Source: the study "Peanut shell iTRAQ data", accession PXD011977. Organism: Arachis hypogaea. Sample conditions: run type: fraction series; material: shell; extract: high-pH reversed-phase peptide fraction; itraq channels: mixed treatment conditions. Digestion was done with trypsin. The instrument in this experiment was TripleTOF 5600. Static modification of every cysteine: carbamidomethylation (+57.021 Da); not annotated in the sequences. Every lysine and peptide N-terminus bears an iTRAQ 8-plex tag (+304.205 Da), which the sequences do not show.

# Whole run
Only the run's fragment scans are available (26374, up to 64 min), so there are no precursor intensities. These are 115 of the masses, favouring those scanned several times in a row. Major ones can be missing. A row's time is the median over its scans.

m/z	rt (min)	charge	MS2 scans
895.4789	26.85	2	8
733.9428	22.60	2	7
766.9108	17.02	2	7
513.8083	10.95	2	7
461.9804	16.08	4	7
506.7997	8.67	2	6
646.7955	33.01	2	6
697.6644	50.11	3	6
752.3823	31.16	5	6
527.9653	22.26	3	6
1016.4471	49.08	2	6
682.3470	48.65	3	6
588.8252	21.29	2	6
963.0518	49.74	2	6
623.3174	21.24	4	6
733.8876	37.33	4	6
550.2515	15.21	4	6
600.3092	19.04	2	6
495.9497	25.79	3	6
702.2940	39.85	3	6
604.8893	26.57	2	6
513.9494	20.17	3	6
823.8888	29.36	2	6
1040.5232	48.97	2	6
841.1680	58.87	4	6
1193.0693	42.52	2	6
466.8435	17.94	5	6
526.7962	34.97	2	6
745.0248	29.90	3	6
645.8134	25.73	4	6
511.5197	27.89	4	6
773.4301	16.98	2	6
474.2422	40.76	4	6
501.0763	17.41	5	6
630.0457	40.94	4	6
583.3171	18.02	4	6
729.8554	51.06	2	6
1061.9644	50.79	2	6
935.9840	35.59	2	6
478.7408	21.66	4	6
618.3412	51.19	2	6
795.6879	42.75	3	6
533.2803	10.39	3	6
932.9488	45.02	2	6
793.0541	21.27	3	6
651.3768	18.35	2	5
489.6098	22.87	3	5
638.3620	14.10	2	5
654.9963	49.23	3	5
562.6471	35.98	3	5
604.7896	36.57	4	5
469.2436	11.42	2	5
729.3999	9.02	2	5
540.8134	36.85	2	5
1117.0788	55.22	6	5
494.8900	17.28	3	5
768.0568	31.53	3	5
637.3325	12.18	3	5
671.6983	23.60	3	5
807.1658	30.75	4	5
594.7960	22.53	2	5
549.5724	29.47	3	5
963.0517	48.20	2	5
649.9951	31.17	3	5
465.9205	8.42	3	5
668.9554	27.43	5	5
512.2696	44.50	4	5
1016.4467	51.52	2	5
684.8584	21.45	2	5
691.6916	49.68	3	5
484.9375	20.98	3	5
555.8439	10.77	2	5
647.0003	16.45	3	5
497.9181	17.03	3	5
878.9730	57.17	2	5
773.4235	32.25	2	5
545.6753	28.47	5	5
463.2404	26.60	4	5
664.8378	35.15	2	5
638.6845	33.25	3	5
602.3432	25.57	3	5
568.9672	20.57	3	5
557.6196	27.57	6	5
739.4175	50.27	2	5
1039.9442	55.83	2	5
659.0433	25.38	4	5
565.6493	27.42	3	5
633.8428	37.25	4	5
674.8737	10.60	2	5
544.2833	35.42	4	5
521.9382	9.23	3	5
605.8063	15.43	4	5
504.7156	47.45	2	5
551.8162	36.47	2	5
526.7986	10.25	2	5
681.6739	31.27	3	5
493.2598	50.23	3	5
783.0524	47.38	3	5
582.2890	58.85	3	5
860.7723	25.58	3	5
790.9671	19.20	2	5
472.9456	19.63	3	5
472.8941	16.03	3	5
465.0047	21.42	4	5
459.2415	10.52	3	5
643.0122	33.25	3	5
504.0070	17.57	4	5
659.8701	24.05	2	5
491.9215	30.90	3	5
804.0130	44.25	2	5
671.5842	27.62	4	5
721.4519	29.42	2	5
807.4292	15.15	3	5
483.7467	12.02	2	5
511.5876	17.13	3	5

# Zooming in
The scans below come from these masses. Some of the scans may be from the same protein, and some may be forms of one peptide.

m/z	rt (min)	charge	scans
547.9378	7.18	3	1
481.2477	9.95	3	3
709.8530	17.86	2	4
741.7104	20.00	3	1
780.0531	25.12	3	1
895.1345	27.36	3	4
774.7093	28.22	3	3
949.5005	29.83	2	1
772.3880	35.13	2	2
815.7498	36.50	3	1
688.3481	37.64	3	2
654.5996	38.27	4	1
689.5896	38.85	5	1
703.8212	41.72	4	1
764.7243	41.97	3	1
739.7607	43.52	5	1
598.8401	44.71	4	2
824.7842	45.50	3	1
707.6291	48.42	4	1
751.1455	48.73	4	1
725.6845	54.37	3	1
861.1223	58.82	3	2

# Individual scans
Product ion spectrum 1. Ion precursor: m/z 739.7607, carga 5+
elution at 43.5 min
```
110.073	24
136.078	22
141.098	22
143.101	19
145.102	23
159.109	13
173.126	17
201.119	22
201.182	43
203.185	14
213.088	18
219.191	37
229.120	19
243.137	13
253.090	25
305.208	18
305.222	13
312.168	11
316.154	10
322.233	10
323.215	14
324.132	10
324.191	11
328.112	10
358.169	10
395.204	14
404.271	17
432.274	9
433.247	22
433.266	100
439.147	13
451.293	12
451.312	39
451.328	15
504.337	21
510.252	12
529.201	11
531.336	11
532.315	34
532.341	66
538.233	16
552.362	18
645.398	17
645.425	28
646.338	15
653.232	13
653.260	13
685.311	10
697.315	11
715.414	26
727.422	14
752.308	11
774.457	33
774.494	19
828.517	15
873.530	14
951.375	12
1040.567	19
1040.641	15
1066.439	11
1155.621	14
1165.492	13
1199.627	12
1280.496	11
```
Candidate sequences:
1. QVIEVEGDSLDVDAHDVFEHDPDLYTK at M+1 90%
Peak assignments:
* 433.266 = b1
* 532.341 = b2
* 451.312 = y1
* 774.457 = b4
* 645.425 = b3
* 715.414 = y3
* 110.073 = H immonium
* 136.078 = Y immonium
* 504.337 = a2
* 1040.567 = y6
* 552.362 = y2
* 828.517 = y4
* 873.530 = b5
* 1155.621 = y7
* 529.201 = int FEHD
* 328.112 = int DPD

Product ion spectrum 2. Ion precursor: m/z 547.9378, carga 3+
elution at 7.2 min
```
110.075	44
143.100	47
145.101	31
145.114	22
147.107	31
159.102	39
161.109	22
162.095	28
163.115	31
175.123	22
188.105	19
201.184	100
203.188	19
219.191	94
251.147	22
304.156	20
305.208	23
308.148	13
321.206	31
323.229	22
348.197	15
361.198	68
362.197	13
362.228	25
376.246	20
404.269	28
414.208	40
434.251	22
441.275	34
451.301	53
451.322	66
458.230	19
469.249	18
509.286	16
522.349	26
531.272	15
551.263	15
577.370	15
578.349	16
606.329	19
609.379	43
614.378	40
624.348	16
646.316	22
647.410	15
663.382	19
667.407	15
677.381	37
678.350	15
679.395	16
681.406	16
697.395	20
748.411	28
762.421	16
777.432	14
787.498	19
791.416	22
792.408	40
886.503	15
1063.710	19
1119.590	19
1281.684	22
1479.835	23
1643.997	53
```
Candidate sequences: not identified

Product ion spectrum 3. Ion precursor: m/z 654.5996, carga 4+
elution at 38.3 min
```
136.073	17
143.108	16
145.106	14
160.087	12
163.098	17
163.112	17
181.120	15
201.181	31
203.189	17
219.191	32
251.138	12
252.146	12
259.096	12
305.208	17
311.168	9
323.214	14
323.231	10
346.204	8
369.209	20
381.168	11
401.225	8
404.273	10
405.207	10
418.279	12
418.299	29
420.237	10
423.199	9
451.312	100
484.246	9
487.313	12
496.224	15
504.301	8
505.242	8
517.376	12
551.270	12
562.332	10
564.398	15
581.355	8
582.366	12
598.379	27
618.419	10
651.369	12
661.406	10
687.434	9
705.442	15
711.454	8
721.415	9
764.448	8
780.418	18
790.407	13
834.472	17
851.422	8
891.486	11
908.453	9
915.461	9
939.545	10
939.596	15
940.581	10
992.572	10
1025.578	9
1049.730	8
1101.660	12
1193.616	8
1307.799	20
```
Candidate sequences:
1. ISLSEGTSNFGQASPASILK 90%
Peak assignments:
* 451.312 = y1
* 418.299 = b1
* 369.209 = int PASI
* 834.472 = b5
* 705.442 = b4
* 564.398 = y2
* 418.279 = y5^2
* 487.313 = b2-H2O
* 891.486 = y15^2
* 992.572 = b7
* 618.419 = b3
* 687.434 = b4-H2O
* 1193.616 = b9

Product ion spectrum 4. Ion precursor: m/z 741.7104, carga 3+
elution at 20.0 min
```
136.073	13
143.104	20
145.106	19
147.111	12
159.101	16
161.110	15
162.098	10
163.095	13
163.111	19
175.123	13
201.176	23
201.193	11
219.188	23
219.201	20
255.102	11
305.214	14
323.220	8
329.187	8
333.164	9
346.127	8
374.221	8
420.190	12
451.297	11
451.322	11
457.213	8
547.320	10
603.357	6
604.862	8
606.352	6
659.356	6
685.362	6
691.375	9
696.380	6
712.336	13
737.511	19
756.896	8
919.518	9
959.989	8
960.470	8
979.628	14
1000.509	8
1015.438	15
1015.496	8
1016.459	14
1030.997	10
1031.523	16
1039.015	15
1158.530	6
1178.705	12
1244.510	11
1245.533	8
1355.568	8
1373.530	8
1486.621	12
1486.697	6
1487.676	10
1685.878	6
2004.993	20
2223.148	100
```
Candidate sequences:
1. KLEGGDSSEFQFDR 90%
Peak assignments:
* 2223.148 = parent
* 737.511 = b1
* 1015.438 = y8
* 979.628 = b3
* 712.336 = y5
* 1486.621 = y13
* 420.190 = y3-NH3
* 1244.510 = y11
* 1355.568 = y12-H2O
* 604.862 = b6^2
* 1373.530 = y12

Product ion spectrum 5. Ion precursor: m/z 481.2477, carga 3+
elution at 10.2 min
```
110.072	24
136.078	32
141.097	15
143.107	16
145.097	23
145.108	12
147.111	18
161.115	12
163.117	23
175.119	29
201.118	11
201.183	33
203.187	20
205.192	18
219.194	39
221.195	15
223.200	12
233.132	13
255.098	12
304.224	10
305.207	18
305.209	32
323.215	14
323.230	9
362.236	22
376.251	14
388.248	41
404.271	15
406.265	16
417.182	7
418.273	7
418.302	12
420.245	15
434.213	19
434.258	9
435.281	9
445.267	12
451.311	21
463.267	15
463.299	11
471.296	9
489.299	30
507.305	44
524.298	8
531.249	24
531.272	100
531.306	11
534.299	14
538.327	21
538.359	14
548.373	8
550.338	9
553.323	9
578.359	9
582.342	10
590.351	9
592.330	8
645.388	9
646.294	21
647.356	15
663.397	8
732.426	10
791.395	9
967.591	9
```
Candidate sequences:
1. TTASMDPMQR 80%
Peak assignments:
* 531.272 = y4
* 507.305 = b2
* 305.209 = whole tag
* 489.299 = b2-H2O
* 175.119 = y1
* 646.294 = y5
* 434.213 = y3
* 406.265 = b1
* 647.356 = b4-H2O

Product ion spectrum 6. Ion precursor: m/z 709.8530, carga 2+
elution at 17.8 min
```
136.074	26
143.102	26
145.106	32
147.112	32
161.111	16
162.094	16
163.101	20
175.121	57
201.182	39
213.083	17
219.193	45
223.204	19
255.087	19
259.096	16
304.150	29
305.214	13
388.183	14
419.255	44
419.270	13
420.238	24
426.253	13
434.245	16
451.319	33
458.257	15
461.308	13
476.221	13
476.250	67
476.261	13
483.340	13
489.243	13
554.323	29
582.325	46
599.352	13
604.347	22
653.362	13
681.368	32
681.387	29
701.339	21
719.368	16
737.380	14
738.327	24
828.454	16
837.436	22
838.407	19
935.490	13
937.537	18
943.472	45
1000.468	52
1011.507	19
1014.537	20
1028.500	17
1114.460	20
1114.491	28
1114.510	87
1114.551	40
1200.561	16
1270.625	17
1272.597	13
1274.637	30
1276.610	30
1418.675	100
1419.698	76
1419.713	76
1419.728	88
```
Candidate sequences:
1. NYVFDATER 80%
Peak assignments:
* 476.250 = y4
* 175.121 = y1
* 1000.468 = y8
* 582.325 = b2
* 943.472 = b5
* 419.255 = b1
* 681.387 = b3
* 554.323 = a2
* 136.074 = Y immonium
* 738.327 = y6
* 701.339 = parent-NH3^2
* 1014.537 = b6
* 828.454 = b4
* 388.183 = y3-NH3
* 305.214 = whole tag

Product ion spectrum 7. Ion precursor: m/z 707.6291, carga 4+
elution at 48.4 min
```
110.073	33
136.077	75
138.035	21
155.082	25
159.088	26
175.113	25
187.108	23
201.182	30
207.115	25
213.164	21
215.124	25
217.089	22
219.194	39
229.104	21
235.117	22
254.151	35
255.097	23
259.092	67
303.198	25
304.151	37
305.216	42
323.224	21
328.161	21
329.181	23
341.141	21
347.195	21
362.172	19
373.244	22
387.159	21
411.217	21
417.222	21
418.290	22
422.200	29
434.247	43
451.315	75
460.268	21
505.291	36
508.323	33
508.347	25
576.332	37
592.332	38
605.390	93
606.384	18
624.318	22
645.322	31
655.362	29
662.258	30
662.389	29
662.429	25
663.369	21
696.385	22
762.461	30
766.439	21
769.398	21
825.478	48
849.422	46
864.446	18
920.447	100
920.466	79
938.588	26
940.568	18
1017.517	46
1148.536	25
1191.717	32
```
Candidate sequences:
1. EAASEGAPMVLLYPGVIYGPGK 99%
Peak assignments:
* 605.390 = y3
* 920.466 = b7
* 136.077 = Y immonium
* 451.315 = y1
* 825.478 = y5
* 849.422 = b6
* 1017.517 = b8
* 434.247 = b1
* 576.332 = b3
* 505.291 = b2
* 254.151 = int PGV
* 1191.717 = y9
* 1148.536 = b9
* 303.198 = y3^2
* 508.347 = y2
* 663.369 = b4

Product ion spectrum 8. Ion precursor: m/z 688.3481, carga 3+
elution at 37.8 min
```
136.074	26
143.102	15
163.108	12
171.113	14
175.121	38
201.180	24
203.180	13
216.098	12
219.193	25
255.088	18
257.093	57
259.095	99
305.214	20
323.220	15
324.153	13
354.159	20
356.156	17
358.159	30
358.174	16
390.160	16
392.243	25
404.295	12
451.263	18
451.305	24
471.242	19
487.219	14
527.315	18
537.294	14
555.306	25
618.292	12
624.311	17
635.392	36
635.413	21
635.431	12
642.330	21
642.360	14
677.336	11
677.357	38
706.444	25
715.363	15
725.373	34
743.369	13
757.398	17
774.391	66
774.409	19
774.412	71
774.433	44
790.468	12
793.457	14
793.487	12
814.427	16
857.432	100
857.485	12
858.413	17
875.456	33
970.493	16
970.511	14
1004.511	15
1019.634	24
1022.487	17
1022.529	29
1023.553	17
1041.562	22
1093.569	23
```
Candidate sequences:
1. SYSTNLAFTPPEYLR 99%
Peak assignments:
* 857.432 = b5
* 774.412 = y6
* 175.121 = y1
* 677.357 = y5
* 725.373 = b4-H2O
* 875.456 = y7
* 1022.529 = y8
* 136.074 = Y immonium
* 392.243 = b1
* 555.306 = b2
* 1093.569 = y9
* 1041.562 = b7
* 642.330 = b3
* 305.214 = whole tag
* 451.263 = y3
* 527.315 = a2
* 757.398 = y6-NH3
* 1023.553 = b7-H2O
* 1004.511 = y8-H2O
* 487.219 = int PPEY
* 970.511 = b6
* 537.294 = b2-H2O
* 324.153 = int PPE

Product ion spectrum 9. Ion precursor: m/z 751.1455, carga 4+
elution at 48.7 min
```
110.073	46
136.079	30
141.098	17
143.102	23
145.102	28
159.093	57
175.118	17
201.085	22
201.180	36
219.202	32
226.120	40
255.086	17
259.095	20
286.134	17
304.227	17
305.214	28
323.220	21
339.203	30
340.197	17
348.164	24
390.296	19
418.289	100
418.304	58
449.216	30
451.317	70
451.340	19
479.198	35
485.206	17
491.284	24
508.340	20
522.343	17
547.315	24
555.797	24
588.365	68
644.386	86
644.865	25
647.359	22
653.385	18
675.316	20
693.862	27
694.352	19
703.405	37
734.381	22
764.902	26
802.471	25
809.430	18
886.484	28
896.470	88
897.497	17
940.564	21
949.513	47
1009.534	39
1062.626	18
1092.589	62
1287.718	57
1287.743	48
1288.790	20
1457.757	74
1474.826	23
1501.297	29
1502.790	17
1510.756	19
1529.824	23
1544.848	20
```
Candidate sequences:
1. LPEHDLTFEAAWPQLFVDHK 99%
Peak assignments:
* 896.470 = b5
* 644.386 = b3
* 1457.757 = b10
* 451.317 = y1
* 1092.589 = b7-H2O
* 418.304 = b1
* 159.093 = W immonium
* 1287.743 = y8
* 110.073 = H immonium
* 703.405 = y3
* 339.203 = int PQL
* 1501.297 = parent^2
* 305.214 = whole tag
* 693.862 = b9^2
* 764.902 = b11^2
* 802.471 = y4
* 555.797 = b7^2
* 1544.848 = y10
* 390.296 = a1
* 1062.626 = y6

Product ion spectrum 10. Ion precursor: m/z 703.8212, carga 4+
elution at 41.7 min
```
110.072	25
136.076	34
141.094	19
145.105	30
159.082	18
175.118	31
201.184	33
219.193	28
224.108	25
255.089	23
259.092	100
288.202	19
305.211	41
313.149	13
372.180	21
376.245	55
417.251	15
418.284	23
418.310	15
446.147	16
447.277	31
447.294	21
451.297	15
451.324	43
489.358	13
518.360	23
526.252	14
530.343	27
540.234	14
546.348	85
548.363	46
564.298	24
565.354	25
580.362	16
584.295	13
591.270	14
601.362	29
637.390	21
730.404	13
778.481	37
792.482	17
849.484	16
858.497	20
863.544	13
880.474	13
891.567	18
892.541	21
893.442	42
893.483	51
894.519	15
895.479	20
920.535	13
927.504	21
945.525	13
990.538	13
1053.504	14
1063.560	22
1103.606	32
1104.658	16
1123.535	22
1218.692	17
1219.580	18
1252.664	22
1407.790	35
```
Candidate sequences: unassigned

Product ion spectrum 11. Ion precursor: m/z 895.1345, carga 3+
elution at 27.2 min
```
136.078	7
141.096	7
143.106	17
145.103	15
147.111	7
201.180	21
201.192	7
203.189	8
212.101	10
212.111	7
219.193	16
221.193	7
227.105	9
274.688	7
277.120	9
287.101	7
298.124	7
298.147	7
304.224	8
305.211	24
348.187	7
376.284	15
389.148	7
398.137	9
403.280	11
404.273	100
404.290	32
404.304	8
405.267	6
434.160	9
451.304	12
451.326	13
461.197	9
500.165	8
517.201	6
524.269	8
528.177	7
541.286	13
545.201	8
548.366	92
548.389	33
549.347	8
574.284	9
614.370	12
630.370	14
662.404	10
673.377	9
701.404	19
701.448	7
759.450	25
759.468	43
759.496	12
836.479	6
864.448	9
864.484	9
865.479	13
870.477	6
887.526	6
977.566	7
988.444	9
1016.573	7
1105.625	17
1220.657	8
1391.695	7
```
Candidate sequences:
1. VPEAYLQN(deam)GNFEEQPNPK 70%
2. VPEAYLQNGNFEEQPNPK at M+1 15%
3. VPEAYLQNGN(deam)FEEQPNPK 5%
Peak assignments, assuming the first:
* 548.366 = y2
* 759.468 = y4
* 305.211 = whole tag
* 701.404 = b4
* 1105.625 = b7
* 376.284 = a1
* 630.370 = b3
* 451.326 = y1
* 662.404 = y3
* 864.484 = b5
* 574.284 = int PEAYL
* 1220.657 = b8
* 287.101 = int N(deam)GN
* 1016.573 = y6
* 136.078 = Y immonium
* 274.688 = y2^2
* 977.566 = b6
* 1391.695 = b10
* 887.526 = y5
* 836.479 = a5

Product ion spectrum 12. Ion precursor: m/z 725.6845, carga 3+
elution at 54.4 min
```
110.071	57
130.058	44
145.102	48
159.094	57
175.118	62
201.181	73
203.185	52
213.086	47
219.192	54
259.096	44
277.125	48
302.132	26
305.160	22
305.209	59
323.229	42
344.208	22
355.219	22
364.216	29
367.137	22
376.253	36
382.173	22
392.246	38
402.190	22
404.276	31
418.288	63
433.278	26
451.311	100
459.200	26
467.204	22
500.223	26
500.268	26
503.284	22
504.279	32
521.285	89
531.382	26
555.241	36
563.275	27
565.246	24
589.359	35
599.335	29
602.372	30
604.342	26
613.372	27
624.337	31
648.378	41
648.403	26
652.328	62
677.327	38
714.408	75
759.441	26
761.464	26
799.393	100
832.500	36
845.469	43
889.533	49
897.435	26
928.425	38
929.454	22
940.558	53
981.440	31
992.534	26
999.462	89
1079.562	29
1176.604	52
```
Candidate sequences:
1. SEMFEAPSFMTLVEPR 99%
Peak assignments:
* 799.393 = b4
* 521.285 = b2
* 999.462 = b6
* 714.408 = y6
* 175.118 = y1
* 652.328 = b3
* 1176.604 = y10
* 845.469 = y7
* 392.246 = b1
* 677.327 = int PSFMTL
* 928.425 = b5
* 624.337 = y11^2
* 1079.562 = y9
* 613.372 = y5
* 992.534 = y8
* 503.284 = b2-H2O

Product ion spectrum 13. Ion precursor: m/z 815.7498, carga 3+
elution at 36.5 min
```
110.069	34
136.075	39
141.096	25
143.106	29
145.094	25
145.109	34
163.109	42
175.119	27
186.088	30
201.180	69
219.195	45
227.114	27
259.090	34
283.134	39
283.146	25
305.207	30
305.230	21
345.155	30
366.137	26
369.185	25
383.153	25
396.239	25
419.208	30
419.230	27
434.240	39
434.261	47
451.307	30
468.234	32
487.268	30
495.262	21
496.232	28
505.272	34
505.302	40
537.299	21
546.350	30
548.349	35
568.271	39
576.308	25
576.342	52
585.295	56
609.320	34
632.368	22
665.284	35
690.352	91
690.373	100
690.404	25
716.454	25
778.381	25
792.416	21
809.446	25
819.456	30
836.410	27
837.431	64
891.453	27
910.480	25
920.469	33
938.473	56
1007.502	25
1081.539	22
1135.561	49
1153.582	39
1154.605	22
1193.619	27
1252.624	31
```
Candidate sequences:
1. EAANFTSQVIIMNHPGQIGN 85%
Peak assignments:
* 690.373 = b4
* 837.431 = b5
* 938.473 = b6
* 585.295 = y6
* 1135.561 = b8-H2O
* 434.261 = b1
* 505.302 = b2
* 568.271 = y6-NH3
* 1153.582 = b8
* 110.069 = H immonium
* 920.469 = b6-H2O
* 1252.624 = b9
* 496.232 = int IMNH
* 836.410 = y8
* 1193.619 = y11
* 383.153 = int MNH
* 1007.502 = b7-H2O
* 809.446 = a5

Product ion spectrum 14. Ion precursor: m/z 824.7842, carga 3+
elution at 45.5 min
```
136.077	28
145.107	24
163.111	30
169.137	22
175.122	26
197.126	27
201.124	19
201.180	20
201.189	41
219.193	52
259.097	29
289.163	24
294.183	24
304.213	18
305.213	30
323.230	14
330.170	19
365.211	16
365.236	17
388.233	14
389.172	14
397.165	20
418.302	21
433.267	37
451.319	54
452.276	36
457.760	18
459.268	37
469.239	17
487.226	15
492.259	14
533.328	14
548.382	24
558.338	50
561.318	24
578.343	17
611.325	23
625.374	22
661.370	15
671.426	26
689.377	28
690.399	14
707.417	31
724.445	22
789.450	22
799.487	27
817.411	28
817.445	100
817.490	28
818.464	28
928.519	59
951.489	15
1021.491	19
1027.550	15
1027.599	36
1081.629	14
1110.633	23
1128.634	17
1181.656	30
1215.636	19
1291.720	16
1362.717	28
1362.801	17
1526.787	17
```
Candidate sequences:
1. QQQQPPVAYTVEQLVAVNR 99%
Peak assignments:
* 817.445 = b4
* 928.519 = y8
* 558.338 = y5
* 459.268 = y4
* 433.267 = b1
* 1027.599 = y9
* 1181.656 = b8
* 305.213 = whole tag
* 1362.717 = y12
* 136.077 = Y immonium
* 689.377 = b3
* 799.487 = y7
* 175.122 = y1
* 671.426 = y6
* 289.163 = y2
* 294.183 = int PPV
* 1110.633 = b7
* 789.450 = a4
* 1128.634 = y10
* 1291.720 = y11
* 388.233 = y3
* 533.328 = a2

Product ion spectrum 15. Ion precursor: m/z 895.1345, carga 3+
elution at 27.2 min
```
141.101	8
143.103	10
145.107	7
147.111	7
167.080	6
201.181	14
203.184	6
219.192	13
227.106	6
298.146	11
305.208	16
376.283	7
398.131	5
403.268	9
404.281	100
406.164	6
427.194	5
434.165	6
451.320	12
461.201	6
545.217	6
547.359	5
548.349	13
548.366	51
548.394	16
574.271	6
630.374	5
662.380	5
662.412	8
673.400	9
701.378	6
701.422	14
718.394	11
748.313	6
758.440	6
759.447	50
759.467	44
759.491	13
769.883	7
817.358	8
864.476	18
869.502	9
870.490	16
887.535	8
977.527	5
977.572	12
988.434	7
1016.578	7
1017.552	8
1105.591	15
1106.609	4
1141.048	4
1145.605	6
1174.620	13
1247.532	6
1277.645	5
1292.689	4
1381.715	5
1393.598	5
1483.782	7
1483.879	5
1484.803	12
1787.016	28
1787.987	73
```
Candidate sequences:
1. VPEAYLQN(deam)GNFEEQPNPK 35%
2. VPEAYLQNGNFEEQPNPK at M+1 25%
3. VPEAYLQ(deam)NGNFEEQPNPK 20%
Peak assignments, assuming the first:
* 404.281 = b1
* 548.366 = y2
* 759.467 = y4
* 864.476 = b5
* 870.490 = y5-NH3
* 701.422 = b4
* 451.320 = y1
* 977.572 = b6
* 662.412 = y3
* 887.535 = y5
* 376.283 = a1
* 1016.578 = y6
* 406.164 = int FEE
* 434.165 = int N(deam)GNF
* 461.201 = int PEAY
* 1145.605 = y7
* 630.374 = b3
* 1277.645 = b9
* 1292.689 = y8

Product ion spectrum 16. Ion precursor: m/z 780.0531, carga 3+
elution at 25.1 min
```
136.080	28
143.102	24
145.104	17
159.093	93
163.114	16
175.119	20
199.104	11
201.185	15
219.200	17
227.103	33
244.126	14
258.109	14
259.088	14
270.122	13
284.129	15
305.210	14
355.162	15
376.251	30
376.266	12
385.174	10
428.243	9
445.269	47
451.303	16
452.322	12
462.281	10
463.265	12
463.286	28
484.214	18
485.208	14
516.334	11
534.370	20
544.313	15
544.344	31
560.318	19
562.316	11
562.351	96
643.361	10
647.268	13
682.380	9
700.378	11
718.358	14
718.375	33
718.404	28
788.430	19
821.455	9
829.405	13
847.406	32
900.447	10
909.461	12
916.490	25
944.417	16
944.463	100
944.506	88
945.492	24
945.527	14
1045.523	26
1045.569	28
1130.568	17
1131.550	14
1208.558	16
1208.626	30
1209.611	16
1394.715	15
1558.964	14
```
Candidate sequences:
1. ASVPEQEYWPEGTASQVR 99%
Peak assignments:
* 944.463 = y9
* 562.351 = b3
* 159.093 = W immonium
* 445.269 = b2-H2O
* 227.103 = int PE
* 718.375 = y7
* 544.344 = b3-H2O
* 376.251 = b1
* 1208.626 = b8
* 463.286 = b2
* 916.490 = b6
* 175.119 = y1
* 560.318 = y5
* 788.430 = b5
* 1130.568 = y10
* 1394.715 = b9
* 355.162 = int PEQ
* 258.109 = int EQ
* 647.268 = int PEQEY
* 829.405 = y8-H2O
* 700.378 = y7-H2O
* 643.361 = y6-H2O
* 385.174 = int PEGT

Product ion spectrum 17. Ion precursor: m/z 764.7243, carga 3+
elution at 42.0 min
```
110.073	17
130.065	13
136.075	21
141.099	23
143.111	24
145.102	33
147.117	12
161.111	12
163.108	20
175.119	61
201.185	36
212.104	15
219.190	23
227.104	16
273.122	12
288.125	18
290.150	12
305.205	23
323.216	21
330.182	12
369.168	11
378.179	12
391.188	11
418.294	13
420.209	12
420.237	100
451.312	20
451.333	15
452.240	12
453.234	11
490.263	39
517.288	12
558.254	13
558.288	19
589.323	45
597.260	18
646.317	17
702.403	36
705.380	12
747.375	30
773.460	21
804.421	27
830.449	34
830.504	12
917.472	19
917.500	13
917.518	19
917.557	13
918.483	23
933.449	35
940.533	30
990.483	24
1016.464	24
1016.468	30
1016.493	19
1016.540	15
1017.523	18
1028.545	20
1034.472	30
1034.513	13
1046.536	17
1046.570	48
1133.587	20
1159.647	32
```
Candidate sequences:
1. DPETGETVLESGALVLSDR 99%
Peak assignments:
* 420.237 = b1
* 175.119 = y1
* 589.323 = y5
* 490.263 = y4
* 702.403 = y6
* 933.449 = b6
* 1159.647 = y11
* 747.375 = b4
* 773.460 = y7
* 1028.545 = y10-H2O
* 1016.493 = b7-H2O
* 1046.536 = y10
* 1034.513 = b7
* 917.500 = y9
* 290.150 = y2
* 273.122 = y2-NH3
* 517.288 = b2

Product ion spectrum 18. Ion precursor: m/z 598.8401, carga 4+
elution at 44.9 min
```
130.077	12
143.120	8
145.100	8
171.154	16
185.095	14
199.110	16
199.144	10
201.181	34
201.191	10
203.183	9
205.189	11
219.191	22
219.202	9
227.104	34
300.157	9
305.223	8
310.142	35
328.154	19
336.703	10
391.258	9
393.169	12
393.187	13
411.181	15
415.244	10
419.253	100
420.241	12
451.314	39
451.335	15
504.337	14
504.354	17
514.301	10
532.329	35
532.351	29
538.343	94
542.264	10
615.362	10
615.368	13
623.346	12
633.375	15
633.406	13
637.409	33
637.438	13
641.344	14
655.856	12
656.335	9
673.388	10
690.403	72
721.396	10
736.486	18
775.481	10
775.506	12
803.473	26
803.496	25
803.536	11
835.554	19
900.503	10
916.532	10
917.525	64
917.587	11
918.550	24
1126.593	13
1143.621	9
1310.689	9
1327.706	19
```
Candidate sequences: no peptide assigned

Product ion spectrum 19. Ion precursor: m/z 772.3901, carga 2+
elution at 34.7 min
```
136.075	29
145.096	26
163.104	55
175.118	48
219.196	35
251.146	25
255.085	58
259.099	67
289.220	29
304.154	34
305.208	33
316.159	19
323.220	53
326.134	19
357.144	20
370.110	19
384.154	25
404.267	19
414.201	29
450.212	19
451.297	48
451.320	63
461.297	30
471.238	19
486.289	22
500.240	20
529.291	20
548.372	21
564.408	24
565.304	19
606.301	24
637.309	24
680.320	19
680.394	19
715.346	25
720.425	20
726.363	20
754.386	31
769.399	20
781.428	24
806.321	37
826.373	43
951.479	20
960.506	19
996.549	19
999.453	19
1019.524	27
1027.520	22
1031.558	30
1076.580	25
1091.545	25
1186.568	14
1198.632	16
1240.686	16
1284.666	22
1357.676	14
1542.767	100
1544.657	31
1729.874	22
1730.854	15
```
Candidate sequences: no peptide assigned

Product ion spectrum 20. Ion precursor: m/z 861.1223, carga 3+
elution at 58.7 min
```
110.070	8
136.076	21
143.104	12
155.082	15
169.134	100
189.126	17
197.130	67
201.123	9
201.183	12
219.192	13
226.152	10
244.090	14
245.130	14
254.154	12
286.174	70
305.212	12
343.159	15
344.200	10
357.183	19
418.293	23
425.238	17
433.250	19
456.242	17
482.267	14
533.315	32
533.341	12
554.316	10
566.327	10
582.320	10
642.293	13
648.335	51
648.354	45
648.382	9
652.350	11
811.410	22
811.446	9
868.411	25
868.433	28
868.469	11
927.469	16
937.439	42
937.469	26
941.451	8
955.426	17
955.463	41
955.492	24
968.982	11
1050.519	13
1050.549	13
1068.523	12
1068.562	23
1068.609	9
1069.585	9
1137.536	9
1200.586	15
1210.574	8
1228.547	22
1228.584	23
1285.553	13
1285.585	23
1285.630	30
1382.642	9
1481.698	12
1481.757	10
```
Candidate sequences:
1. IDDYGSLCGPVLDQVIVFPVA 99%
Peak assignments:
* 286.174 = y3
* 648.354 = b3
* 955.463 = b6
* 533.315 = b2
* 868.433 = b5
* 937.469 = b6-H2O
* 1228.584 = b8
* 418.293 = b1
* 1285.585 = b9
* 1068.562 = b7
* 811.410 = b4
* 136.076 = Y immonium
* 433.250 = y4
* 456.242 = int VLDQ
* 189.126 = y2
* 425.238 = int PVLD
* 927.469 = a6
* 343.159 = int DQV
* 1200.586 = a8
* 1050.549 = b7-H2O
* 305.212 = whole tag
* 1481.698 = b11
* 1382.642 = b10
* 1210.574 = b8-H2O

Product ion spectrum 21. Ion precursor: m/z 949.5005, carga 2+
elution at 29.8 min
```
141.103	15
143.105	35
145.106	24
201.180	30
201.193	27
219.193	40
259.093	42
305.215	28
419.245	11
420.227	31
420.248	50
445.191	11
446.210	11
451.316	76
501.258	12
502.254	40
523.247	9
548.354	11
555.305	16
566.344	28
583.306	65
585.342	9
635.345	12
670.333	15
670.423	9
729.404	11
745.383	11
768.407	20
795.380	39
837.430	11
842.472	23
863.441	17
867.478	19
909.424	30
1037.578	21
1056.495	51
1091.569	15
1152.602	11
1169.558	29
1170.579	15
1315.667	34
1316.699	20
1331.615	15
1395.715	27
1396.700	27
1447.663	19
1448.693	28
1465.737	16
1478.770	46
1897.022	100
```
Candidate sequences:
1. DYPDNFLYDK 99%
Peak assignments:
* 451.316 = y1
* 583.306 = b2
* 1056.495 = b6
* 420.248 = b1
* 1478.770 = y9
* 795.380 = b4
* 1315.667 = y8
* 909.424 = b5
* 1169.558 = b7
* 566.344 = y2
* 1447.663 = b9
* 555.305 = a2
* 729.404 = y3

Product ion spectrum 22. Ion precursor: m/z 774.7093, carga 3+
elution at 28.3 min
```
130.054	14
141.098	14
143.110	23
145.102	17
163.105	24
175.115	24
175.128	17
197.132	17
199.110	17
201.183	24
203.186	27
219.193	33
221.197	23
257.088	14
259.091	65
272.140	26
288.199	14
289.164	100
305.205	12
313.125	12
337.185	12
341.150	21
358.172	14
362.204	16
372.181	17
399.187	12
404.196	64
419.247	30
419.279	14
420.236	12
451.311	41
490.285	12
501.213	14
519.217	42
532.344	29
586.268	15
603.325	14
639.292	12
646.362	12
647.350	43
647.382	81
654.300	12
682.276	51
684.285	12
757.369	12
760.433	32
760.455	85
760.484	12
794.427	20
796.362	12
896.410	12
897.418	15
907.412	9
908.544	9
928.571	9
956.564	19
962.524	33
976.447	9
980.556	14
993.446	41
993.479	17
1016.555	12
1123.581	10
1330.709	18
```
Candidate sequences:
1. NIDLPVSDGNPTIYN(deam)DNR 99%
Peak assignments:
* 289.164 = y2
* 760.455 = b4
* 647.382 = b3
* 404.196 = y3
* 682.276 = y5
* 519.217 = y4
* 532.344 = b2
* 272.140 = y2-NH3
* 956.564 = b6
* 993.479 = y8
* 501.213 = y4-H2O
* 399.187 = int PVSD
* 896.410 = y7
* 976.447 = y8-NH3

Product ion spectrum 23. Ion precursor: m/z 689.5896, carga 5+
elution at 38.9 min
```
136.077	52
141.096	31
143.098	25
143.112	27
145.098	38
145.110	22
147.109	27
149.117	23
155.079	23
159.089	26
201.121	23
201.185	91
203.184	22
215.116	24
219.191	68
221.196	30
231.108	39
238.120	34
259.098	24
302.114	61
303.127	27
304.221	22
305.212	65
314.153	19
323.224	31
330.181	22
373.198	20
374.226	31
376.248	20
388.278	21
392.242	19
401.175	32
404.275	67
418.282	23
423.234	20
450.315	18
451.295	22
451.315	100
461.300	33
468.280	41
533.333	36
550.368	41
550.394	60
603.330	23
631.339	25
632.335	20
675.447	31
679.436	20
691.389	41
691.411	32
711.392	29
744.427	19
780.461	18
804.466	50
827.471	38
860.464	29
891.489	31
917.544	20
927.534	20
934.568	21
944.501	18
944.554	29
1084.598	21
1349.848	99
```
Candidate sequences:
1. VETGILKPGM(ox)VVTFAPTGLQTEVK 90%
Peak assignments:
* 451.315 = y1
* 1349.848 = b7
* 404.275 = b1
* 305.212 = whole tag
* 302.114 = int PGM(ox)
* 550.394 = y2
* 804.466 = b5
* 691.389 = b4
* 533.333 = b2
* 891.489 = y5-NH3
* 675.447 = b7^2
* 679.436 = y3
* 917.544 = b6
* 780.461 = y4

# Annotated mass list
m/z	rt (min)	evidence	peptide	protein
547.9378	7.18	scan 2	not assigned	-
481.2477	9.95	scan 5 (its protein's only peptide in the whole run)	TTASMDPMQR (uncertain)	Ubiquitin carboxyl-terminal hydrolase (A0A445ASA2), if the peptide is right (rests on one peptide)
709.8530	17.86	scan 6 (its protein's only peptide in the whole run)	NYVFDATER (uncertain)	Uncharacterized protein (A0A444YWS5), if the peptide is right (rests on one peptide)
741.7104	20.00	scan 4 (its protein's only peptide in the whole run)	KLEGGDSSEFQFDR	Phytocyanin domain-containing protein (A0A445BYP8) (rests on one peptide)
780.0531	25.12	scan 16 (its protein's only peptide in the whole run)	ASVPEQEYWPEGTASQVR	Uncharacterized protein (A0A444WWP9) (rests on one peptide)
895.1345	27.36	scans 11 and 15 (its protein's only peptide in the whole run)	VPEAYLQN(deam)GNFEEQPNPK (uncertain)	DUF642 domain-containing protein (A0A444Y1E4) (rests on one peptide)
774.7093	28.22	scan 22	NIDLPVSDGNPTIYN(deam)DNR	Agenet domain-containing protein (A0A444Z8R7)
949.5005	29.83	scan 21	DYPDNFLYDK	Ferredoxin--NADP reductase, chloroplastic (A0A444WPH6)
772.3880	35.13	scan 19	not assigned	-
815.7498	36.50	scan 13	EAANFTSQVIIMNHPGQIGN	Elongation factor 1-alpha (A0A445BD10)
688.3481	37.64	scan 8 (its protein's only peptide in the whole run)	SYSTNLAFTPPEYLR	non-specific serine/threonine protein kinase (A0A445BVR8) (rests on one peptide)
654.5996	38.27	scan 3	ISLSEGTSNFGQASPASILK	Agenet domain-containing protein (A0A444Z8R7)
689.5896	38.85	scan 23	VETGILKPGM(ox)VVTFAPTGLQTEVK	a variant or close relative of Elongation factor 1-alpha (A0A445BD10)
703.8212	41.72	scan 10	not assigned	-
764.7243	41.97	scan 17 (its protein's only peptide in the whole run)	DPETGETVLESGALVLSDR	DNA replication licensing factor MCM4 (A0A445A8R9) (rests on one peptide)
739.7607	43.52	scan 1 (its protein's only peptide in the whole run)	QVIEVEGDSLDVDAHDVFEHDPDLYTK at M+1	DNA replication licensing factor MCM4 (A0A445A8R9) (rests on one peptide)
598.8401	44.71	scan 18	not assigned	-
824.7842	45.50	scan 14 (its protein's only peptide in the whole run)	QQQQPPVAYTVEQLVAVNR	Eukaryotic translation initiation factor 3 subunit K (A0A445EPC0) (rests on one peptide)
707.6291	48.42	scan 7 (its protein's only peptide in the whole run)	EAASEGAPMVLLYPGVIYGPGK	NAD-dependent epimerase/dehydratase domain-containing protein (A0A445CBQ1) (rests on one peptide)
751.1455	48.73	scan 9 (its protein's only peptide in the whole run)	LPEHDLTFEAAWPQLFVDHK	Protein TRIGALACTOSYLDIACYLGLYCEROL 4 (A0A444XHJ4) (rests on one peptide)
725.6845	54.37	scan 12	SEMFEAPSFMTLVEPR	C2H2-type domain-containing protein (A0A445AAQ1)
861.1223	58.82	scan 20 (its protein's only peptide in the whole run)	IDDYGSLCGPVLDQVIVFPVA	DUF642 domain-containing protein (A0A444Y1E4) (rests on one peptide)

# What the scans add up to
- Scans 1 and 17: 2 peptides of DNA replication licensing factor MCM4 (Ahy_B03g068059, A0A445A8R9). These scans cover residues 161-187 and 520-538 of its 839 residues.
- Scans 3 and 22: 2 peptides of Agenet domain-containing protein (Ahy_B05g078990, A0A444Z8R7). These scans cover residues 227-244 and 1424-1443 of its 2097 residues.
- Scans 11, 15 and 20: 2 peptides of DUF642 domain-containing protein (Ahy_B08g091074, A0A444Y1E4). These scans cover residues 27-44 and 347-367 of its 367 residues.
- Scans 13 and 23: 2 peptides of Elongation factor 1-alpha (Ahy_A09g041498, A0A445BD10) or of its close relatives.